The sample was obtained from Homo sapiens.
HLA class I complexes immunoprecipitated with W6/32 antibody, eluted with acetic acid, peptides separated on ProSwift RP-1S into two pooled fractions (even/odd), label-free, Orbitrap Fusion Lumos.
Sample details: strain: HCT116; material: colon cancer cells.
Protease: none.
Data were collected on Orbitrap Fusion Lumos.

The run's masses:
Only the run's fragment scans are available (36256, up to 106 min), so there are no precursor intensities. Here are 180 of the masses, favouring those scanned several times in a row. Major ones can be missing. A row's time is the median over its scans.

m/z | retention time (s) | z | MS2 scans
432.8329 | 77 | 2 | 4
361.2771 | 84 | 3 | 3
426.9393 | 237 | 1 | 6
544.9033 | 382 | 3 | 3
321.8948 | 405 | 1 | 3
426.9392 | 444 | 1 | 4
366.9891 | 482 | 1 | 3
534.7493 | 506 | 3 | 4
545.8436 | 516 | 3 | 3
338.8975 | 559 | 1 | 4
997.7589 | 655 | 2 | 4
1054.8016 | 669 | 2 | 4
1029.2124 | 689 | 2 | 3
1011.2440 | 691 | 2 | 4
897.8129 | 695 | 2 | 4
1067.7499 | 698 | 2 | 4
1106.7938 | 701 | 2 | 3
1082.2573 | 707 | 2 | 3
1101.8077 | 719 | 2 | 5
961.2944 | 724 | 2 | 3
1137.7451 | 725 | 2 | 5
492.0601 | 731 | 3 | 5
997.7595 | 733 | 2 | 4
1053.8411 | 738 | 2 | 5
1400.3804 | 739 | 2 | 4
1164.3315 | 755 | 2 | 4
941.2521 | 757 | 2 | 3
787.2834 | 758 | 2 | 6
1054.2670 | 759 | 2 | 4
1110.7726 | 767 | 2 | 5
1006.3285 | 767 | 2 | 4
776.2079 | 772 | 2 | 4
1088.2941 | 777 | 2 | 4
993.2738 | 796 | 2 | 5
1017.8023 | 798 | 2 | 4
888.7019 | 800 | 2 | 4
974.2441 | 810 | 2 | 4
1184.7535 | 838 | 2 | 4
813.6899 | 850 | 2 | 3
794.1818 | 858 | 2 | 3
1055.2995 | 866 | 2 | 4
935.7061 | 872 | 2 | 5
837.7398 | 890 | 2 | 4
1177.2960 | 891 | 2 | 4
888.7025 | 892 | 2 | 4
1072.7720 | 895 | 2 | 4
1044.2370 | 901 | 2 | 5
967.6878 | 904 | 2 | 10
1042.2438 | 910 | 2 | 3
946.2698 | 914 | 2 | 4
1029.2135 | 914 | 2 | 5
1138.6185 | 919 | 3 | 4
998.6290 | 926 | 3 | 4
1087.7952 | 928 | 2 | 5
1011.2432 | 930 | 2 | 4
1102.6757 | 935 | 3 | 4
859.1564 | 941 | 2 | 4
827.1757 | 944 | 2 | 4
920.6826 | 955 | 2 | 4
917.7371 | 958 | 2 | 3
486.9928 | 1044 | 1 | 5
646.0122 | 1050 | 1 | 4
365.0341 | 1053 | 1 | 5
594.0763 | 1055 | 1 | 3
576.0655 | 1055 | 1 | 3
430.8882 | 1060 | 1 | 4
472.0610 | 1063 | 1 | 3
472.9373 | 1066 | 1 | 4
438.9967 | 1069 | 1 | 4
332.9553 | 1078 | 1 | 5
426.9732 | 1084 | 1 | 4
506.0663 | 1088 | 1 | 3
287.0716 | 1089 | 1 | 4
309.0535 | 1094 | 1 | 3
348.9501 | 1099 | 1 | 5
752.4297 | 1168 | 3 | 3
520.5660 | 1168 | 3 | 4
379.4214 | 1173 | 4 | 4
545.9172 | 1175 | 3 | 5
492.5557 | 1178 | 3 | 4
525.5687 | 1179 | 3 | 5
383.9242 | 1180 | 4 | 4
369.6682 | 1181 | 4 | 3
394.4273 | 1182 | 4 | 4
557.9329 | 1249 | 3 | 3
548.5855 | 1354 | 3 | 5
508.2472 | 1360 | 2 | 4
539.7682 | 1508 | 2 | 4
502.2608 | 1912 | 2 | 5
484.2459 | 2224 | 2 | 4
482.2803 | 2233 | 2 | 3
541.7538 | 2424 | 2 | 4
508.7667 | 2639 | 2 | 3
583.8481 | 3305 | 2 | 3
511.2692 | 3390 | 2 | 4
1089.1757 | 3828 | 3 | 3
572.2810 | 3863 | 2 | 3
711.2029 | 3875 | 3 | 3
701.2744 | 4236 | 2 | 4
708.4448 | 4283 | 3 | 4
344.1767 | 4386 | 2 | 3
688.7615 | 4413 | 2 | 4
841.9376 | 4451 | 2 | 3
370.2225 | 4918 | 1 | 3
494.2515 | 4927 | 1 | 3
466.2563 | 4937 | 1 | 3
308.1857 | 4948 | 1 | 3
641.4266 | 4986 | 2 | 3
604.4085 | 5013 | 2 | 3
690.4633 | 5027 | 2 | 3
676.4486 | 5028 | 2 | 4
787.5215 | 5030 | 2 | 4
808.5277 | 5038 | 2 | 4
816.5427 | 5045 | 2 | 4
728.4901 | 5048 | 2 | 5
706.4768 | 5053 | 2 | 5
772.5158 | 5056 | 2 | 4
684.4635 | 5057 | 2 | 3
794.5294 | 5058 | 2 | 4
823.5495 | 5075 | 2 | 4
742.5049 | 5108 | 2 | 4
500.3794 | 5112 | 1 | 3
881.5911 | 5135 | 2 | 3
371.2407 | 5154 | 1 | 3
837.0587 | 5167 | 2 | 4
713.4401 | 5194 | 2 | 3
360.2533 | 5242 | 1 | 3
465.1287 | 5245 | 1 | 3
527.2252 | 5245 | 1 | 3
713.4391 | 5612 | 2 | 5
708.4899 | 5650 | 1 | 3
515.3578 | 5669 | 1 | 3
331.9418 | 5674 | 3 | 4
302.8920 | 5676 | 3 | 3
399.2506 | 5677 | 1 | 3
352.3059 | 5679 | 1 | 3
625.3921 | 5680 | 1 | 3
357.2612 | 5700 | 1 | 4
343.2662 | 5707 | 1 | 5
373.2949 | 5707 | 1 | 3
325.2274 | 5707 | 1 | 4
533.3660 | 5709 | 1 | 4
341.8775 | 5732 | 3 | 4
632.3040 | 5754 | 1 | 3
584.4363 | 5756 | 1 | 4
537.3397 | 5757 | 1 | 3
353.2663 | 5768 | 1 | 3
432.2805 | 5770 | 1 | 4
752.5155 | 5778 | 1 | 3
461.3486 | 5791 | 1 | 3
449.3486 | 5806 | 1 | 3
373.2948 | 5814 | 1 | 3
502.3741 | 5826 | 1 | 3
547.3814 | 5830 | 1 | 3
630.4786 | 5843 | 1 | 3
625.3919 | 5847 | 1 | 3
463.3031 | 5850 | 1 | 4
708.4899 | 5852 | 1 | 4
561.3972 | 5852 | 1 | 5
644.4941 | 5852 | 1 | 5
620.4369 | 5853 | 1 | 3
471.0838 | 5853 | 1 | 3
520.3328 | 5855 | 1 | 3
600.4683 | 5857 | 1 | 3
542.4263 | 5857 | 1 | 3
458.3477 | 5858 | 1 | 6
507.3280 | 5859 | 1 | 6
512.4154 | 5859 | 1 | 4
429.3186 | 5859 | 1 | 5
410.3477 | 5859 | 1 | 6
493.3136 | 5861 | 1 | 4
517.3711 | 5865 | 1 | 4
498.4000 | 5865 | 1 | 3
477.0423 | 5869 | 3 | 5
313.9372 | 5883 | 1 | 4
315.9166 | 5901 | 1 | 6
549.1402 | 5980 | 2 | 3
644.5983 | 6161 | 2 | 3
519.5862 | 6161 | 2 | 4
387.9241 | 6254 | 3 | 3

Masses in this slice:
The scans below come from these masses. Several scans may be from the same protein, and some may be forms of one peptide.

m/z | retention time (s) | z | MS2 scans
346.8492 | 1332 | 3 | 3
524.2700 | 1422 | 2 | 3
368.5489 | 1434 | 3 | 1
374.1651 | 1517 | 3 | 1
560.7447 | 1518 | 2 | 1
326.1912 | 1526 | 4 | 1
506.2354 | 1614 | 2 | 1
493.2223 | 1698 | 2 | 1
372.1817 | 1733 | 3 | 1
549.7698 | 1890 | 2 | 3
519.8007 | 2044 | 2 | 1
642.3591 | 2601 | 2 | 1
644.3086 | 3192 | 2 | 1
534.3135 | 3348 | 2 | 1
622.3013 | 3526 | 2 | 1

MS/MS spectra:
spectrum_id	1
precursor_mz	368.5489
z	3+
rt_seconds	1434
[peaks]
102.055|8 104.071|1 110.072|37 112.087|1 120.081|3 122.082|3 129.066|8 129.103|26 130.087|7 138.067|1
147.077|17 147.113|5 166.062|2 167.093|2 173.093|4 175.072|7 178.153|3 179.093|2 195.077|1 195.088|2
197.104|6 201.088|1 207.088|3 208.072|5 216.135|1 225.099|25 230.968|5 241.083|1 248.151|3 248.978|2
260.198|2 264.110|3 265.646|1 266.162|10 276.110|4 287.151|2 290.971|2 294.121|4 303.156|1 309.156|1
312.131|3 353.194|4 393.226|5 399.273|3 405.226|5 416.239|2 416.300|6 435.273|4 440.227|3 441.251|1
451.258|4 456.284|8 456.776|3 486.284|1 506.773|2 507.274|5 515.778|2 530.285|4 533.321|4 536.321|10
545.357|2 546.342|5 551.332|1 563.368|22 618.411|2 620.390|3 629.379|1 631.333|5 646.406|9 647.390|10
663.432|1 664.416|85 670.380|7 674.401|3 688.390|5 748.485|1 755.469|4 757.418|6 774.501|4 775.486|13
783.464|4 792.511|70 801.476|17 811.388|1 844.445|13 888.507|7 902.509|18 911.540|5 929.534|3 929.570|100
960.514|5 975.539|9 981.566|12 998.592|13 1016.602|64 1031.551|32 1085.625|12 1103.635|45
Matches:
1. SSHKTFRIK (prob. 99%)
Source protein: Large ribosomal subunit protein eL39 (RPL39, P62891)
Matched peaks: 110.072 = Imm-H; 112.087 = Imm-R-NH3; 120.081 = Imm-F; 129.103 = y1-H2O; 130.087 = y1-NH3; 147.077 = a2; 147.113 = y1; 175.072 = b2; 197.104 = int SH-CO; 207.088 = int SH-H2O; 225.099 = int SH; 260.198 = y2; 266.162 = int HK; 294.121 = b3-H2O; 312.131 = b3; 353.194 = int SHK; 399.273 = y3-NH3; 405.226 = int TFR; 416.300 = y3; 440.227 = b4; 456.284 = y7-H2O^2+; 456.776 = y7-NH3^2+; 533.321 = int KTFR; 545.357 = y4-H2O; 546.342 = y4-NH3; 563.368 = y4; 646.406 = y5-H2O; 647.390 = y5-NH3; 664.416 = y5; 774.501 = y6-H2O; 775.486 = y6-NH3; 792.511 = y6; 844.445 = b7; 929.570 = y7; 998.592 = y8-H2O; 1016.602 = y8; 1103.635 = prec

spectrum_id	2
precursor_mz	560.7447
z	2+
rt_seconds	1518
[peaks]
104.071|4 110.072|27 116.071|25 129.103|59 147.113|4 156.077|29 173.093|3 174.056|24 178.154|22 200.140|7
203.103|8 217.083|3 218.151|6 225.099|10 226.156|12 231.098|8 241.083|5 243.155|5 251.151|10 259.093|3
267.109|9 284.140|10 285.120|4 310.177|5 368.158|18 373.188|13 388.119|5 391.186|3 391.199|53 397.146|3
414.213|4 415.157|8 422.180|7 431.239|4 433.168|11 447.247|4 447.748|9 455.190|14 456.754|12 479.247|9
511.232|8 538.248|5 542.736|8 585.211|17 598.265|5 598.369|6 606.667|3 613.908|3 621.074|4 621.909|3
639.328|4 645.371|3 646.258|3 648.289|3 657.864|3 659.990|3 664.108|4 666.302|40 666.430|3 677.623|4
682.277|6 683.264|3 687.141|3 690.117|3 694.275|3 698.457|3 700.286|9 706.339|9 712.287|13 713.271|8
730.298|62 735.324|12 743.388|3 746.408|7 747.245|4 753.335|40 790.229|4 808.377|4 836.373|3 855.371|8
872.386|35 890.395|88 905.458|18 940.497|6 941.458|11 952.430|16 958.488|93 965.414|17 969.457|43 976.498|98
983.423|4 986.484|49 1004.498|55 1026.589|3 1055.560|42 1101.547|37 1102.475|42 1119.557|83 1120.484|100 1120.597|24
Matches:
1. TEHSPFHEH (prob. 99%)
Source protein: Hsp70-binding protein 1 (HSPBP1, Q9NZL4)
Matched peaks: 110.072 = Imm-H; 156.077 = y1; 203.103 = a2; 231.098 = b2; 267.109 = y2-H2O; 285.120 = y2; 368.158 = b3; 422.180 = y3; 455.190 = b4; 511.232 = int PFHE; 648.289 = y5-H2O; 666.302 = y5; 735.324 = y6-H2O; 753.335 = y6; 808.377 = a7; 836.373 = b7; 872.386 = y7-H2O; 890.395 = y7; 965.414 = b8; 1120.484 = prec

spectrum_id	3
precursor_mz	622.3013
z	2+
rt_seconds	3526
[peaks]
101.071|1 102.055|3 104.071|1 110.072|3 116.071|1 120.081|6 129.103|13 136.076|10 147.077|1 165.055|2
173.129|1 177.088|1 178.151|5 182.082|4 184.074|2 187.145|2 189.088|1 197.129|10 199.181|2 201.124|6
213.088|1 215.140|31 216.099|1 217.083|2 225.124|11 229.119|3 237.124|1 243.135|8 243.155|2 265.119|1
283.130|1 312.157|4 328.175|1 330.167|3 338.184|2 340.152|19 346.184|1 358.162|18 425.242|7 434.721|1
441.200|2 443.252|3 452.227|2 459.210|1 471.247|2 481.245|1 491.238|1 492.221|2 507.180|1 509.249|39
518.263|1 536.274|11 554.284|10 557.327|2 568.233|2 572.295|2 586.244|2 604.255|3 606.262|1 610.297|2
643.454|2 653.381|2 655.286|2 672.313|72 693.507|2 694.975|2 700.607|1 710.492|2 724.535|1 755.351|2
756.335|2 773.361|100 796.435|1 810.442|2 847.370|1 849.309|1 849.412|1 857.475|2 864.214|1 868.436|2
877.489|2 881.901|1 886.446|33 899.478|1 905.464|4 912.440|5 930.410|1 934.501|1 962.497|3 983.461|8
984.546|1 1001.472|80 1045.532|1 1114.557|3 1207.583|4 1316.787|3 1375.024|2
Matches:
1. ELDLTYGNRY (prob. 99%)
Source protein: Glucose-6-phosphate 1-dehydrogenase (G6PD, P11413)
Matched peaks: 102.055 = a1; 136.076 = Imm-Y; 182.082 = y1; 201.124 = int LD-CO; 215.140 = a2; 225.124 = b2-H2O; 229.119 = int LD; 237.124 = int TY-CO; 243.135 = b2; 265.119 = int TY; 328.175 = int GNR; 330.167 = a3; 338.184 = y2; 340.152 = b3-H2O; 358.162 = b3; 434.721 = y7-H2O^2+; 443.252 = a4; 452.227 = y3; 471.247 = b4; 491.238 = y4-H2O; 492.221 = y4-NH3; 509.249 = y4; 554.284 = b5-H2O; 572.295 = b5; 655.286 = y5-NH3; 672.313 = y5; 755.351 = y6-H2O; 756.335 = y6-NH3; 773.361 = y6; 868.436 = y7-H2O; 886.446 = y7; 983.461 = y8-H2O; 1001.472 = y8; 1114.557 = y9

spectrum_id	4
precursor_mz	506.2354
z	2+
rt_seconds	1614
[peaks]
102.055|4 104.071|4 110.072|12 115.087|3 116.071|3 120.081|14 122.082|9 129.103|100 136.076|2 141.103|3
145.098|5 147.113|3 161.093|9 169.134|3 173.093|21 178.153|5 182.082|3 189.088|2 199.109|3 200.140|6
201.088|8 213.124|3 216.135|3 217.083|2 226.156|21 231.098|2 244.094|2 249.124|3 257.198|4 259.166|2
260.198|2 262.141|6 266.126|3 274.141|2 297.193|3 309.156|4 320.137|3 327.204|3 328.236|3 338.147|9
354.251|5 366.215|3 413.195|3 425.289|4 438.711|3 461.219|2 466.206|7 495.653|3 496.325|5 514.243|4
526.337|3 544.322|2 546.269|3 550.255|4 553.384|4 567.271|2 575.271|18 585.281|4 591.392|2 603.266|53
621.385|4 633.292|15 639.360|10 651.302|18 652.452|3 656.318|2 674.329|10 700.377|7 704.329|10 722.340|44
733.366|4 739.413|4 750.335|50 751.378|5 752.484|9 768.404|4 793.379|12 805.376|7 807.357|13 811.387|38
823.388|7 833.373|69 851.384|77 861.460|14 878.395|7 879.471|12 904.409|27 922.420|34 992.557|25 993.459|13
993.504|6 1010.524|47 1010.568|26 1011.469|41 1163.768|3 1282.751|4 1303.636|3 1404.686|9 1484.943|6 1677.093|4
Matches:
1. AEHGAHFTAA (prob. 99%)
Source protein: Peroxisome assembly protein 12 (PEX12, O00623)
Matched peaks: 102.055 = Imm-E; 110.072 = Imm-H; 120.081 = Imm-F; 161.093 = y2; 173.093 = a2; 201.088 = b2; 249.124 = int FT; 262.141 = y3; 266.126 = int HGA; 309.156 = y6^2+; 320.137 = b3-H2O; 338.147 = b3; 413.195 = int GAHF; 466.206 = b5; 546.269 = y5; 575.271 = a6; 603.266 = b6; 656.318 = y7-H2O; 674.329 = y7; 722.340 = a7; 750.335 = b7; 793.379 = y8-H2O; 811.387 = y8; 823.388 = a8; 833.373 = b8-H2O; 851.384 = b8; 904.409 = b9-H2O; 922.420 = b9; 1011.469 = prec

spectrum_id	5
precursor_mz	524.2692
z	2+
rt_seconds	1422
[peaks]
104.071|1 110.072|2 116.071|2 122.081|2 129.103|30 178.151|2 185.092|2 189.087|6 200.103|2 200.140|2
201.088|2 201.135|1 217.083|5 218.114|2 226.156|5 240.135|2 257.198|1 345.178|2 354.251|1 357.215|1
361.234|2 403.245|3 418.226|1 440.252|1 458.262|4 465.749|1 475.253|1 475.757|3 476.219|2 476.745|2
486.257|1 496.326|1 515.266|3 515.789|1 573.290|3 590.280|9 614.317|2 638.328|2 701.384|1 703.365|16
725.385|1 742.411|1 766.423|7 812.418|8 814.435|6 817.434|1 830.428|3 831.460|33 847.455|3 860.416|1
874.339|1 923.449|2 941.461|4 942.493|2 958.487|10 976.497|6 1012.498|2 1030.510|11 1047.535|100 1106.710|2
Matches:
1. SEKLDKEQA (prob. 99%)
Source protein: Coiled-coil domain-containing protein 93 (CCDC93, Q567U6)
Matched peaks: 189.087 = a2; 200.103 = y2-H2O; 201.088 = y2-NH3; 217.083 = b2; 218.114 = y2; 345.178 = b3; 357.215 = int KLD; 440.252 = b4-H2O; 458.262 = b4; 475.253 = y4; 486.257 = int EKLD; 515.266 = prec-H2O^2+; 573.290 = b5; 590.280 = y5; 701.384 = b6; 703.365 = y6; 812.418 = b7-H2O; 814.435 = y7-NH3; 830.428 = b7; 831.460 = y7; 941.461 = b8-NH3; 942.493 = y8-H2O; 958.487 = b8; 1047.535 = prec

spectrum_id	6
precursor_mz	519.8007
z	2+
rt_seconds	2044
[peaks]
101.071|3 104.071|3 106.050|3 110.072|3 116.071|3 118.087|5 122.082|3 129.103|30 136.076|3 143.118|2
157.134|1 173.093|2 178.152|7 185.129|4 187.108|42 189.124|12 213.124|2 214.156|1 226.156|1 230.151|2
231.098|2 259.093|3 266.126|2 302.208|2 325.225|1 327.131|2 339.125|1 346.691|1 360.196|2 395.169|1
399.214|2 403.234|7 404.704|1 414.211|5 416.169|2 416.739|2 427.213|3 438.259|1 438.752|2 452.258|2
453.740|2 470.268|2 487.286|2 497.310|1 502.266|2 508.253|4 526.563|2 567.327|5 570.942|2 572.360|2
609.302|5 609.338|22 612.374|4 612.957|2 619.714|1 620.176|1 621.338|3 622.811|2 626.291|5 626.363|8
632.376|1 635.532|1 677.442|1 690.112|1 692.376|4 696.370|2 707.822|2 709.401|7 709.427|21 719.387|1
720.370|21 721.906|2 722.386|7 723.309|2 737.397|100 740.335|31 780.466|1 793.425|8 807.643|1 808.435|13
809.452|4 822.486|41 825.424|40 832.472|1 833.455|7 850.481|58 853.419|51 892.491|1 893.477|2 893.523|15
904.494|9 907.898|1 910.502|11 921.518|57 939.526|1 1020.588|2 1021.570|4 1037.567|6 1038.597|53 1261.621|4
Matches:
1. KTIEHQIAV (prob. 99%)
Source protein: Transcription factor 7-like 2 (TCF7L2, Q9NQB0)
Matched peaks: 101.071 = Imm-Q; 110.072 = Imm-H; 118.087 = y1; 189.124 = y2; 213.124 = b2-NH3; 230.151 = b2; 302.208 = y3; 325.225 = b3-H2O; 360.196 = b6-H2O^2+; 395.169 = int EHQ; 416.739 = b7-H2O^2+; 452.258 = b8-H2O^2+; 508.253 = int IEHQ; 567.327 = y5; 609.338 = b5; 696.370 = y6; 709.401 = a6; 719.387 = b6-H2O; 720.370 = b6-NH3; 737.397 = b6; 809.452 = y7; 822.486 = a7; 832.472 = b7-H2O; 833.455 = b7-NH3; 850.481 = b7; 892.491 = y8-H2O; 893.477 = y8-NH3; 893.523 = a8; 904.494 = b8-NH3; 910.502 = y8; 921.518 = b8; 1038.597 = prec

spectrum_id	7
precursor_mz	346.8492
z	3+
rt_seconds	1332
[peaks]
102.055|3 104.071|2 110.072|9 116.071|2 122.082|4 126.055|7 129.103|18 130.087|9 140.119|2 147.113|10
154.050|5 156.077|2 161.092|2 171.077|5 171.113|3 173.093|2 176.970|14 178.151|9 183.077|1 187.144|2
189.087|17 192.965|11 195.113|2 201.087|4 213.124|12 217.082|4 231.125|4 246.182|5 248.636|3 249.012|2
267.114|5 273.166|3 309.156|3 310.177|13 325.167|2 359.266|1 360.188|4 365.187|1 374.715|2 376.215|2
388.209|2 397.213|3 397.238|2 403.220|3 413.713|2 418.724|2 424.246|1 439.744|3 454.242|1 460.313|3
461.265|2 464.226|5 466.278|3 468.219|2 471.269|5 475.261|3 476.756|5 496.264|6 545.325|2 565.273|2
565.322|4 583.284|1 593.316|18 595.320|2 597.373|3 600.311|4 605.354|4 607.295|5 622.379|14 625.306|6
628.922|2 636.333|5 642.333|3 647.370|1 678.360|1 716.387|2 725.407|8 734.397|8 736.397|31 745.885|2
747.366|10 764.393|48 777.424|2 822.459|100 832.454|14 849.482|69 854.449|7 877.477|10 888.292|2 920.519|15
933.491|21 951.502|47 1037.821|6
Matches:
1. SEAERRPPP (prob. 99%)
Source protein: Transcription factor 7-like 2 (TCF7L2, Q9NQB0)
Matched peaks: 102.055 = Imm-E; 116.071 = y1; 189.087 = a2; 195.113 = y2-H2O; 213.124 = y2; 217.082 = b2; 310.177 = y3; 365.187 = b6^2+; 376.215 = y6^2+; 403.220 = y7-NH3^2+; 413.713 = b7^2+; 466.278 = y4; 605.354 = y5-NH3; 622.379 = y5; 734.397 = y6-NH3; 822.459 = y7; 933.491 = y8-H2O; 951.502 = y8

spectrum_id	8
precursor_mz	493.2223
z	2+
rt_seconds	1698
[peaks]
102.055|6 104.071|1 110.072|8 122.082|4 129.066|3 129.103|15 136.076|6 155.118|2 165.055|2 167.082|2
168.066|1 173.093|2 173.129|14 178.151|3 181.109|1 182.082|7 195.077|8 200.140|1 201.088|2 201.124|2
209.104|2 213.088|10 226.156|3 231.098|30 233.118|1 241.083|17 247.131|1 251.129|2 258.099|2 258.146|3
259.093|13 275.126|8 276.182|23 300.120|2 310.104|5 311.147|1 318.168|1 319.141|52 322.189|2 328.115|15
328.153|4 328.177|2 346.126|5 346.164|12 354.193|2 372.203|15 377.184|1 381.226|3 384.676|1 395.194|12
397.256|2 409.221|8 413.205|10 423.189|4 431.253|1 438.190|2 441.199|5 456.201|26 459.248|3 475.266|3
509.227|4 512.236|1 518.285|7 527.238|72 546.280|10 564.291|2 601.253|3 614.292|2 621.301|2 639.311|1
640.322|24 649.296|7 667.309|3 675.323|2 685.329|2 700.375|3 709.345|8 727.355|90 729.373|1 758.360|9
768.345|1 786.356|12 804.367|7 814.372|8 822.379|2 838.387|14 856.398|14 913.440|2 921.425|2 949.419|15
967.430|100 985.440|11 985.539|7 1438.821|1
Matches:
1. EESIAHHY (prob. 99%)
Source protein: NADPH-dependent 3-demethoxyubiquinone 3-hydroxylase, mitochondrial (COQ7, Q99807)
Matched peaks: 102.055 = a1; 110.072 = Imm-H; 136.076 = Imm-Y; 173.129 = int SI-CO; 181.109 = int AH-CO; 182.082 = y1; 201.124 = int SI; 209.104 = int AH; 231.098 = a2; 241.083 = b2-H2O; 247.131 = int HH-CO; 259.093 = b2; 275.126 = int HH; 319.141 = y2; 322.189 = int IAH; 328.115 = b3-H2O; 346.126 = b3; 346.164 = int AHH; 409.221 = int SIAH; 438.190 = y3-H2O; 441.199 = b4-H2O; 456.201 = y3; 459.248 = int IAHH; 509.227 = y4-H2O; 512.236 = b5-H2O; 527.238 = y4; 639.311 = a6; 640.322 = y5; 649.296 = b6-H2O; 667.309 = b6; 709.345 = y6-H2O; 727.355 = y6; 786.356 = b7-H2O; 804.367 = b7; 838.387 = y7-H2O; 856.398 = y7; 985.440 = prec

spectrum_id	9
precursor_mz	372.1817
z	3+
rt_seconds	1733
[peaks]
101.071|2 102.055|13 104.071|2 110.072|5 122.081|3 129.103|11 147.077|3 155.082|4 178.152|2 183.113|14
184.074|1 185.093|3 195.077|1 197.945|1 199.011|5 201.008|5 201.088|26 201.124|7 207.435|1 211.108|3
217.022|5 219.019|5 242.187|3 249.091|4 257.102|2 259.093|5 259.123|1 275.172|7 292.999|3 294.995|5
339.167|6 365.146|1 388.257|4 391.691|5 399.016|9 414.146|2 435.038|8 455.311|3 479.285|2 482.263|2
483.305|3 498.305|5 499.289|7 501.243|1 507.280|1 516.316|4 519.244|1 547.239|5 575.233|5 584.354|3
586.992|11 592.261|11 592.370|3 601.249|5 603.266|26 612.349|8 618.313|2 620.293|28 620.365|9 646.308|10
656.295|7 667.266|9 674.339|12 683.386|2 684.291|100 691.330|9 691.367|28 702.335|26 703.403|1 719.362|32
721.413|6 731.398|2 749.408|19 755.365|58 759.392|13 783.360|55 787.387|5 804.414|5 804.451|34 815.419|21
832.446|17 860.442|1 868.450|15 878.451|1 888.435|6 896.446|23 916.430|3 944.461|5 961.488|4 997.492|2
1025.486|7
Matches:
1. M[Oxidation]EHNRVLEA (prob. 90%)
Source protein: Fatty acid synthase (FASN, P49327)
Matched peaks: 102.055 = Imm-E; 110.072 = Imm-H; 201.088 = y2-H2O; 249.091 = a2; 414.146 = b3; 483.305 = int NRVL; 498.305 = int RVLE; 507.280 = int HNRV; 620.293 = b5-CH4SO; 656.295 = a5; 667.266 = b5-NH3; 683.386 = y6-H2O; 684.291 = b5; 719.362 = b6-CH4SO; 755.365 = a6; 783.360 = b6; 832.446 = b7-CH4SO; 868.450 = a7; 896.446 = b7; 961.488 = b8-CH4SO; 997.492 = a8; 1025.486 = b8

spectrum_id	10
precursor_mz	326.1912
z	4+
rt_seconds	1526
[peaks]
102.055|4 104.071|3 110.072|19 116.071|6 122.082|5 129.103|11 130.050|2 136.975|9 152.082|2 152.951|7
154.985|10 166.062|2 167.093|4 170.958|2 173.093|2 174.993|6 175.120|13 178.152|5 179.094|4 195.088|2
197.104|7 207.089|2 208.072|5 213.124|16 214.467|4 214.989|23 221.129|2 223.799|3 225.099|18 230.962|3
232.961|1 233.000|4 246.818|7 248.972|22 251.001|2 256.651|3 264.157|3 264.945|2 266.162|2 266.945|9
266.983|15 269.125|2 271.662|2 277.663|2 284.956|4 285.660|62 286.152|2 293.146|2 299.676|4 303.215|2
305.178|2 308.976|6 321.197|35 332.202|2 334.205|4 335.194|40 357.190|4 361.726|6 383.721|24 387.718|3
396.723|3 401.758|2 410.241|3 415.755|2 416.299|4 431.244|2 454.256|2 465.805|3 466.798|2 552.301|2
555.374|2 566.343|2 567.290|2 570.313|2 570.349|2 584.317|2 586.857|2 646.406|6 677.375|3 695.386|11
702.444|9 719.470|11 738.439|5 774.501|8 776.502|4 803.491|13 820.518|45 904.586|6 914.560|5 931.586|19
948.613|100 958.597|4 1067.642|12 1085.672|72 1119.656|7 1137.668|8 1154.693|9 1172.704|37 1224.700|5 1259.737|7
Matches:
1. [Acetyl]-SSHKTFRIKR (prob. 99%)
Source protein: Large ribosomal subunit protein eL39 (RPL39, P62891)
Matched peaks: 102.055 = a1; 110.072 = Imm-H; 130.050 = b1; 175.120 = y1; 197.104 = int SH-CO; 207.089 = int SH-H2O; 225.099 = int SH; 266.162 = int HK; 303.215 = y2; 401.758 = y6-H2O^2+; 416.299 = y3; 465.805 = y7-H2O^2+; 555.374 = y4-NH3; 586.857 = y9^2+; 702.444 = y5-NH3; 719.470 = y5; 803.491 = y6-NH3; 820.518 = y6; 931.586 = y7-NH3; 948.613 = y7; 1085.672 = y8; 1154.693 = y9-H2O; 1172.704 = y9

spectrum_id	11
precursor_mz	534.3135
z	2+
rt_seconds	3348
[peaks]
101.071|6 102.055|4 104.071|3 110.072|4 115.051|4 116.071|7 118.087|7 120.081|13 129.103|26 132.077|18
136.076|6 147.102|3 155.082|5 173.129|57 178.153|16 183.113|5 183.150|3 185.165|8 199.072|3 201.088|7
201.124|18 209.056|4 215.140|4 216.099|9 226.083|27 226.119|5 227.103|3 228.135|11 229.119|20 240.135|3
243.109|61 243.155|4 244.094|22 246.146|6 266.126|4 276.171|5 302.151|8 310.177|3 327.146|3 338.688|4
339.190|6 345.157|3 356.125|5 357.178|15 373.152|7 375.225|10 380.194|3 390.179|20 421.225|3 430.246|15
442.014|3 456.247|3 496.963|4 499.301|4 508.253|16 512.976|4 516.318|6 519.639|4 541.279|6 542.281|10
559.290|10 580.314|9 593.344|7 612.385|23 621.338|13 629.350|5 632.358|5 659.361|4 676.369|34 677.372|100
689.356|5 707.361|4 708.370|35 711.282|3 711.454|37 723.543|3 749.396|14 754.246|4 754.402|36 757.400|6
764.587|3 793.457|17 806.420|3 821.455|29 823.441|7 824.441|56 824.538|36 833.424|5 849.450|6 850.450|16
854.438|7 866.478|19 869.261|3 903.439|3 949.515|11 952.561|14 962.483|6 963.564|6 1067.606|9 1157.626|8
Matches:
1. NELVIRVQP (prob. 99%)
Source protein: Glucose-6-phosphate 1-dehydrogenase (G6PD, P11413)
Matched peaks: 101.071 = Imm-Q; 102.055 = Imm-E; 116.071 = y1; 216.099 = a2; 226.083 = b2-H2O; 226.119 = y2-H2O; 227.103 = y2-NH3; 244.094 = b2; 357.178 = b3; 456.247 = b4; 499.301 = y4; 612.385 = y5; 711.454 = y6; 824.538 = y7; 952.561 = b8

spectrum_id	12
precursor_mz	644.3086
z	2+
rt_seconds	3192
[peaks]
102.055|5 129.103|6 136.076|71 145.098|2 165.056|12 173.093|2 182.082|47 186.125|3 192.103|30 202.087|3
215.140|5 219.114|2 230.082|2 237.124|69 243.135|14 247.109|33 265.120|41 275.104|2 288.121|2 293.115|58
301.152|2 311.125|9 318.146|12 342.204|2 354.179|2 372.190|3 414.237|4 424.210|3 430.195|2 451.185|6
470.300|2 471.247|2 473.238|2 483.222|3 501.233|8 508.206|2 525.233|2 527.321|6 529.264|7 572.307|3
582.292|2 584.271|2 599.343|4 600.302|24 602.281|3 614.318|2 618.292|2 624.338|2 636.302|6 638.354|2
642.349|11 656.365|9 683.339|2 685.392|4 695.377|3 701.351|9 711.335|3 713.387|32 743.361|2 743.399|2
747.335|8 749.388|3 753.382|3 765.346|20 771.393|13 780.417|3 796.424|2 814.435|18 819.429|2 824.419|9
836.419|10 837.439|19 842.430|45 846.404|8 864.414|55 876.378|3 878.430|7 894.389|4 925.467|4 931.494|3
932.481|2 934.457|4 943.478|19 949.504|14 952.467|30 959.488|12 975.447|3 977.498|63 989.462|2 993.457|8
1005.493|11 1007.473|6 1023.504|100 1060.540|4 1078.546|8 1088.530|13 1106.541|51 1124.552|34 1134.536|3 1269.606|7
Matches:
1. YTADGKEVLEY (prob. 99%)
Source protein: Trafficking protein particle complex subunit 4 (TRAPPC4, Q9Y296)
Matched peaks: 102.055 = Imm-E; 136.076 = Imm-Y; 145.098 = int TA-CO; 173.093 = int TA; 182.082 = y1; 186.125 = int GK; 215.140 = int LE-CO; 237.124 = a2; 243.135 = int LE; 247.109 = b2-H2O; 265.120 = b2; 288.121 = int TAD; 293.115 = y2-H2O; 301.152 = int DGK; 311.125 = y2; 318.146 = b3-H2O; 342.204 = int EVL; 372.190 = int ADGK; 414.237 = int GKEV; 424.210 = y3; 430.195 = int DGKE; 451.185 = b4; 470.300 = int KEVL; 471.247 = int EVLE; 508.206 = b5; 618.292 = b6-H2O; 636.302 = b6; 747.335 = b7-H2O; 765.346 = b7; 780.417 = y6; 819.429 = y7-H2O; 836.419 = a8; 837.439 = y7; 846.404 = b8-H2O; 864.414 = b8; 934.457 = y8-H2O; 949.504 = a9; 952.467 = y8; 959.488 = b9-H2O; 977.498 = b9; 1005.493 = y9-H2O; 1023.504 = y9; 1078.546 = a10; 1088.530 = b10-H2O; 1106.541 = b10; 1124.552 = y10

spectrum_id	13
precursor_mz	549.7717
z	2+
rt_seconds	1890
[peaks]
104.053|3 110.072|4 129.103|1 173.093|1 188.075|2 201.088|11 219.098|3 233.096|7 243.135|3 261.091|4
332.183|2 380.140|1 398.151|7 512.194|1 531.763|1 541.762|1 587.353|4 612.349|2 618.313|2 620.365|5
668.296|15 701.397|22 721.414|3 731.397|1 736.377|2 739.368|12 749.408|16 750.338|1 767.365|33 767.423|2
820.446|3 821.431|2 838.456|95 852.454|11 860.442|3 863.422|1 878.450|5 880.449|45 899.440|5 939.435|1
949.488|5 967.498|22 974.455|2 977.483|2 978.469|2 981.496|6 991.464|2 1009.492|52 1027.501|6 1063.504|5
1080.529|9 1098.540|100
Relative to scan 9, this peptide measures about 15.99 Da lighter. Moved by the same mass: scan 9's b3 to 398.151, b5 to 668.296, b6 to 767.365, b7 to 880.449, b8 to 1009.492.
Matches:
1. MEHNRVLEA (prob. 99%)
Source protein: Fatty acid synthase (FASN, P49327)
Matched peaks: 104.053 = Imm-M; 110.072 = Imm-H; 201.088 = y2-H2O; 219.098 = y2; 233.096 = a2; 243.135 = int LE; 261.091 = b2; 332.183 = y3; 380.140 = b3-H2O; 398.151 = b3; 512.194 = b4; 587.353 = y5; 668.296 = b5; 701.397 = y6; 739.368 = a6; 750.338 = b6-NH3; 767.365 = b6; 820.446 = y7-H2O; 821.431 = y7-NH3; 838.456 = y7; 852.454 = a7; 863.422 = b7-NH3; 880.449 = b7; 949.488 = y8-H2O; 967.498 = y8; 981.496 = a8; 1009.492 = b8; 1098.540 = prec

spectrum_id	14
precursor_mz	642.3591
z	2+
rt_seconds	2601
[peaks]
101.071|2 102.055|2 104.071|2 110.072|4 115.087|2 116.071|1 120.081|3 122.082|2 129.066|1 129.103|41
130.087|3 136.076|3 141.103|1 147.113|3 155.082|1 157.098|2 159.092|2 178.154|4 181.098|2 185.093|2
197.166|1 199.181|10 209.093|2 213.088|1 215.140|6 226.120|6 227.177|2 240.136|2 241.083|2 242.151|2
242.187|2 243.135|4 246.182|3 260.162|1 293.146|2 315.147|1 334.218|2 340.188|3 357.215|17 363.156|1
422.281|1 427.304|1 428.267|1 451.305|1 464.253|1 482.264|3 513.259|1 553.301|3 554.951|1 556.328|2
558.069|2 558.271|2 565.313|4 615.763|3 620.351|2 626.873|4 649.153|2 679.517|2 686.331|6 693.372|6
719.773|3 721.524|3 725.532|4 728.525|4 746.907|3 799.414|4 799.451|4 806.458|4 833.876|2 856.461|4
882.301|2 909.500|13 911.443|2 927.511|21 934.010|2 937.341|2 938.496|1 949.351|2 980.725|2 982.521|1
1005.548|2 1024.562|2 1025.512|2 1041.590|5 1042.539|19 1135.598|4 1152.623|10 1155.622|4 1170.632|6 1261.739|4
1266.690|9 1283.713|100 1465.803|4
Matches:
1. KIWQDKQPQL (prob. 99%)
Source protein: Mediator of RNA polymerase II transcription subunit 13-like (MED13L, Q71F56)
Matched peaks: 101.071 = Imm-Q; 159.092 = Imm-W; 242.151 = y2-H2O; 242.187 = b2; 243.135 = y2-NH3; 260.162 = y2; 340.188 = y3-NH3; 357.215 = y3; 428.267 = b3; 513.259 = y8-NH3^2+; 556.328 = b4; 558.271 = int WQDK; 799.451 = b6; 856.461 = y7; 909.500 = b7-H2O; 927.511 = b7; 1024.562 = b8; 1025.512 = y8-NH3; 1042.539 = y8; 1135.598 = b9-NH3; 1152.623 = b9; 1155.622 = y9; 1283.713 = prec

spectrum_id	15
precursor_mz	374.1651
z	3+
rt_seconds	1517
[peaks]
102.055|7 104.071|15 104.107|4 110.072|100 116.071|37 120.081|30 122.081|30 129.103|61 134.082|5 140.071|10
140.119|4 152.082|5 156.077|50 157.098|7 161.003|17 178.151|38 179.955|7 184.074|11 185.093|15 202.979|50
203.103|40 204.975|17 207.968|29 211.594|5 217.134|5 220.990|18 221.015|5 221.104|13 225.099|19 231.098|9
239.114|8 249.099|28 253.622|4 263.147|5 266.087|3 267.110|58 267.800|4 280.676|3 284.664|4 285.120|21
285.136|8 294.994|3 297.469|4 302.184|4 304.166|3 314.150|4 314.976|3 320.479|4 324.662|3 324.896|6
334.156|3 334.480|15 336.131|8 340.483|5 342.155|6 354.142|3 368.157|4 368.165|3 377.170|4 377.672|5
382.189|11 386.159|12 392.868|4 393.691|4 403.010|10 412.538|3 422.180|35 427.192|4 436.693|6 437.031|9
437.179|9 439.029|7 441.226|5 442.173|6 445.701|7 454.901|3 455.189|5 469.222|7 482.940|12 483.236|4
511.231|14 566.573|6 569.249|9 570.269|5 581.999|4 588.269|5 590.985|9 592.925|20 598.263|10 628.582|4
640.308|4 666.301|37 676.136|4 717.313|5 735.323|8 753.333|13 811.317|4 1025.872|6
Same neutral mass as scan 2, at another charge and at about the same time. The peaks in common include that scan's b2, b3, b4, y1, y2, y3, y5 and y6.
Matches:
1. TEHSPFHEH (prob. 99%)
Source protein: Hsp70-binding protein 1 (HSPBP1, Q9NZL4)
Matched peaks: 102.055 = Imm-E; 110.072 = Imm-H; 120.081 = Imm-F; 156.077 = y1; 203.103 = a2; 211.594 = y3^2+; 231.098 = b2; 267.110 = y2-H2O; 285.120 = y2; 297.469 = y7^3+; 336.131 = int EHS-H2O; 340.483 = y8^3+; 354.142 = int EHS; 368.157 = b3; 368.165 = prec-H2O^3+; 377.170 = y6^2+; 382.189 = int PFH; 422.180 = y3; 427.192 = a4; 436.693 = y7-H2O^2+; 437.179 = b4-H2O; 445.701 = y7^2+; 455.189 = b4; 469.222 = int HSPF; 511.231 = int PFHE; 569.249 = y4; 666.301 = y5; 735.323 = y6-H2O; 753.333 = y6

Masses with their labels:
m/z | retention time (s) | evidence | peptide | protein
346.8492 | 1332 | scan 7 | SEAERRPPP | TCF7L2
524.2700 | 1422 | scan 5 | SEKLDKEQA | CCDC93
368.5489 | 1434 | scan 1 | SSHKTFRIK | RPL39
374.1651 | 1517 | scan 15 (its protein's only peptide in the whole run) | TEHSPFHEH | HSPBP1 (rests on one peptide)
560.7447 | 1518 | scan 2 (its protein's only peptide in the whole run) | TEHSPFHEH | HSPBP1 (rests on one peptide)
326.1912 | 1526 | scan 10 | [Acetyl]-SSHKTFRIKR | RPL39
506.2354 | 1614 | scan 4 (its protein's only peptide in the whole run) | AEHGAHFTAA | PEX12 (rests on one peptide)
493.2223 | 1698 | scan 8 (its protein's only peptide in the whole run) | EESIAHHY | COQ7 (rests on one peptide)
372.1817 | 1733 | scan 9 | M[Oxidation]EHNRVLEA | FASN
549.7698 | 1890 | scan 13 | MEHNRVLEA | FASN
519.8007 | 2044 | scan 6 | KTIEHQIAV | TCF7L2
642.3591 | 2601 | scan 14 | KIWQDKQPQL | MED13L
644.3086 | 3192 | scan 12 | YTADGKEVLEY | TRAPPC4
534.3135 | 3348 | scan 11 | NELVIRVQP | G6PD
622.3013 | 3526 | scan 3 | ELDLTYGNRY | G6PD

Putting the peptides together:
- Scans 1 and 10: 2 peptides of Large ribosomal subunit protein eL39 (RPL39, P62891). These scans cover residues 2-11 of its 51 residues.
- Scans 3 and 11: 2 peptides of Glucose-6-phosphate 1-dehydrogenase (G6PD, P11413). These scans cover residues 388-396 and 419-428 of its 515 residues.
- Scans 6 and 7: 2 peptides of Transcription factor 7-like 2 (TCF7L2, Q9NQB0). These scans cover residues 62-70 and 141-149 of its 619 residues.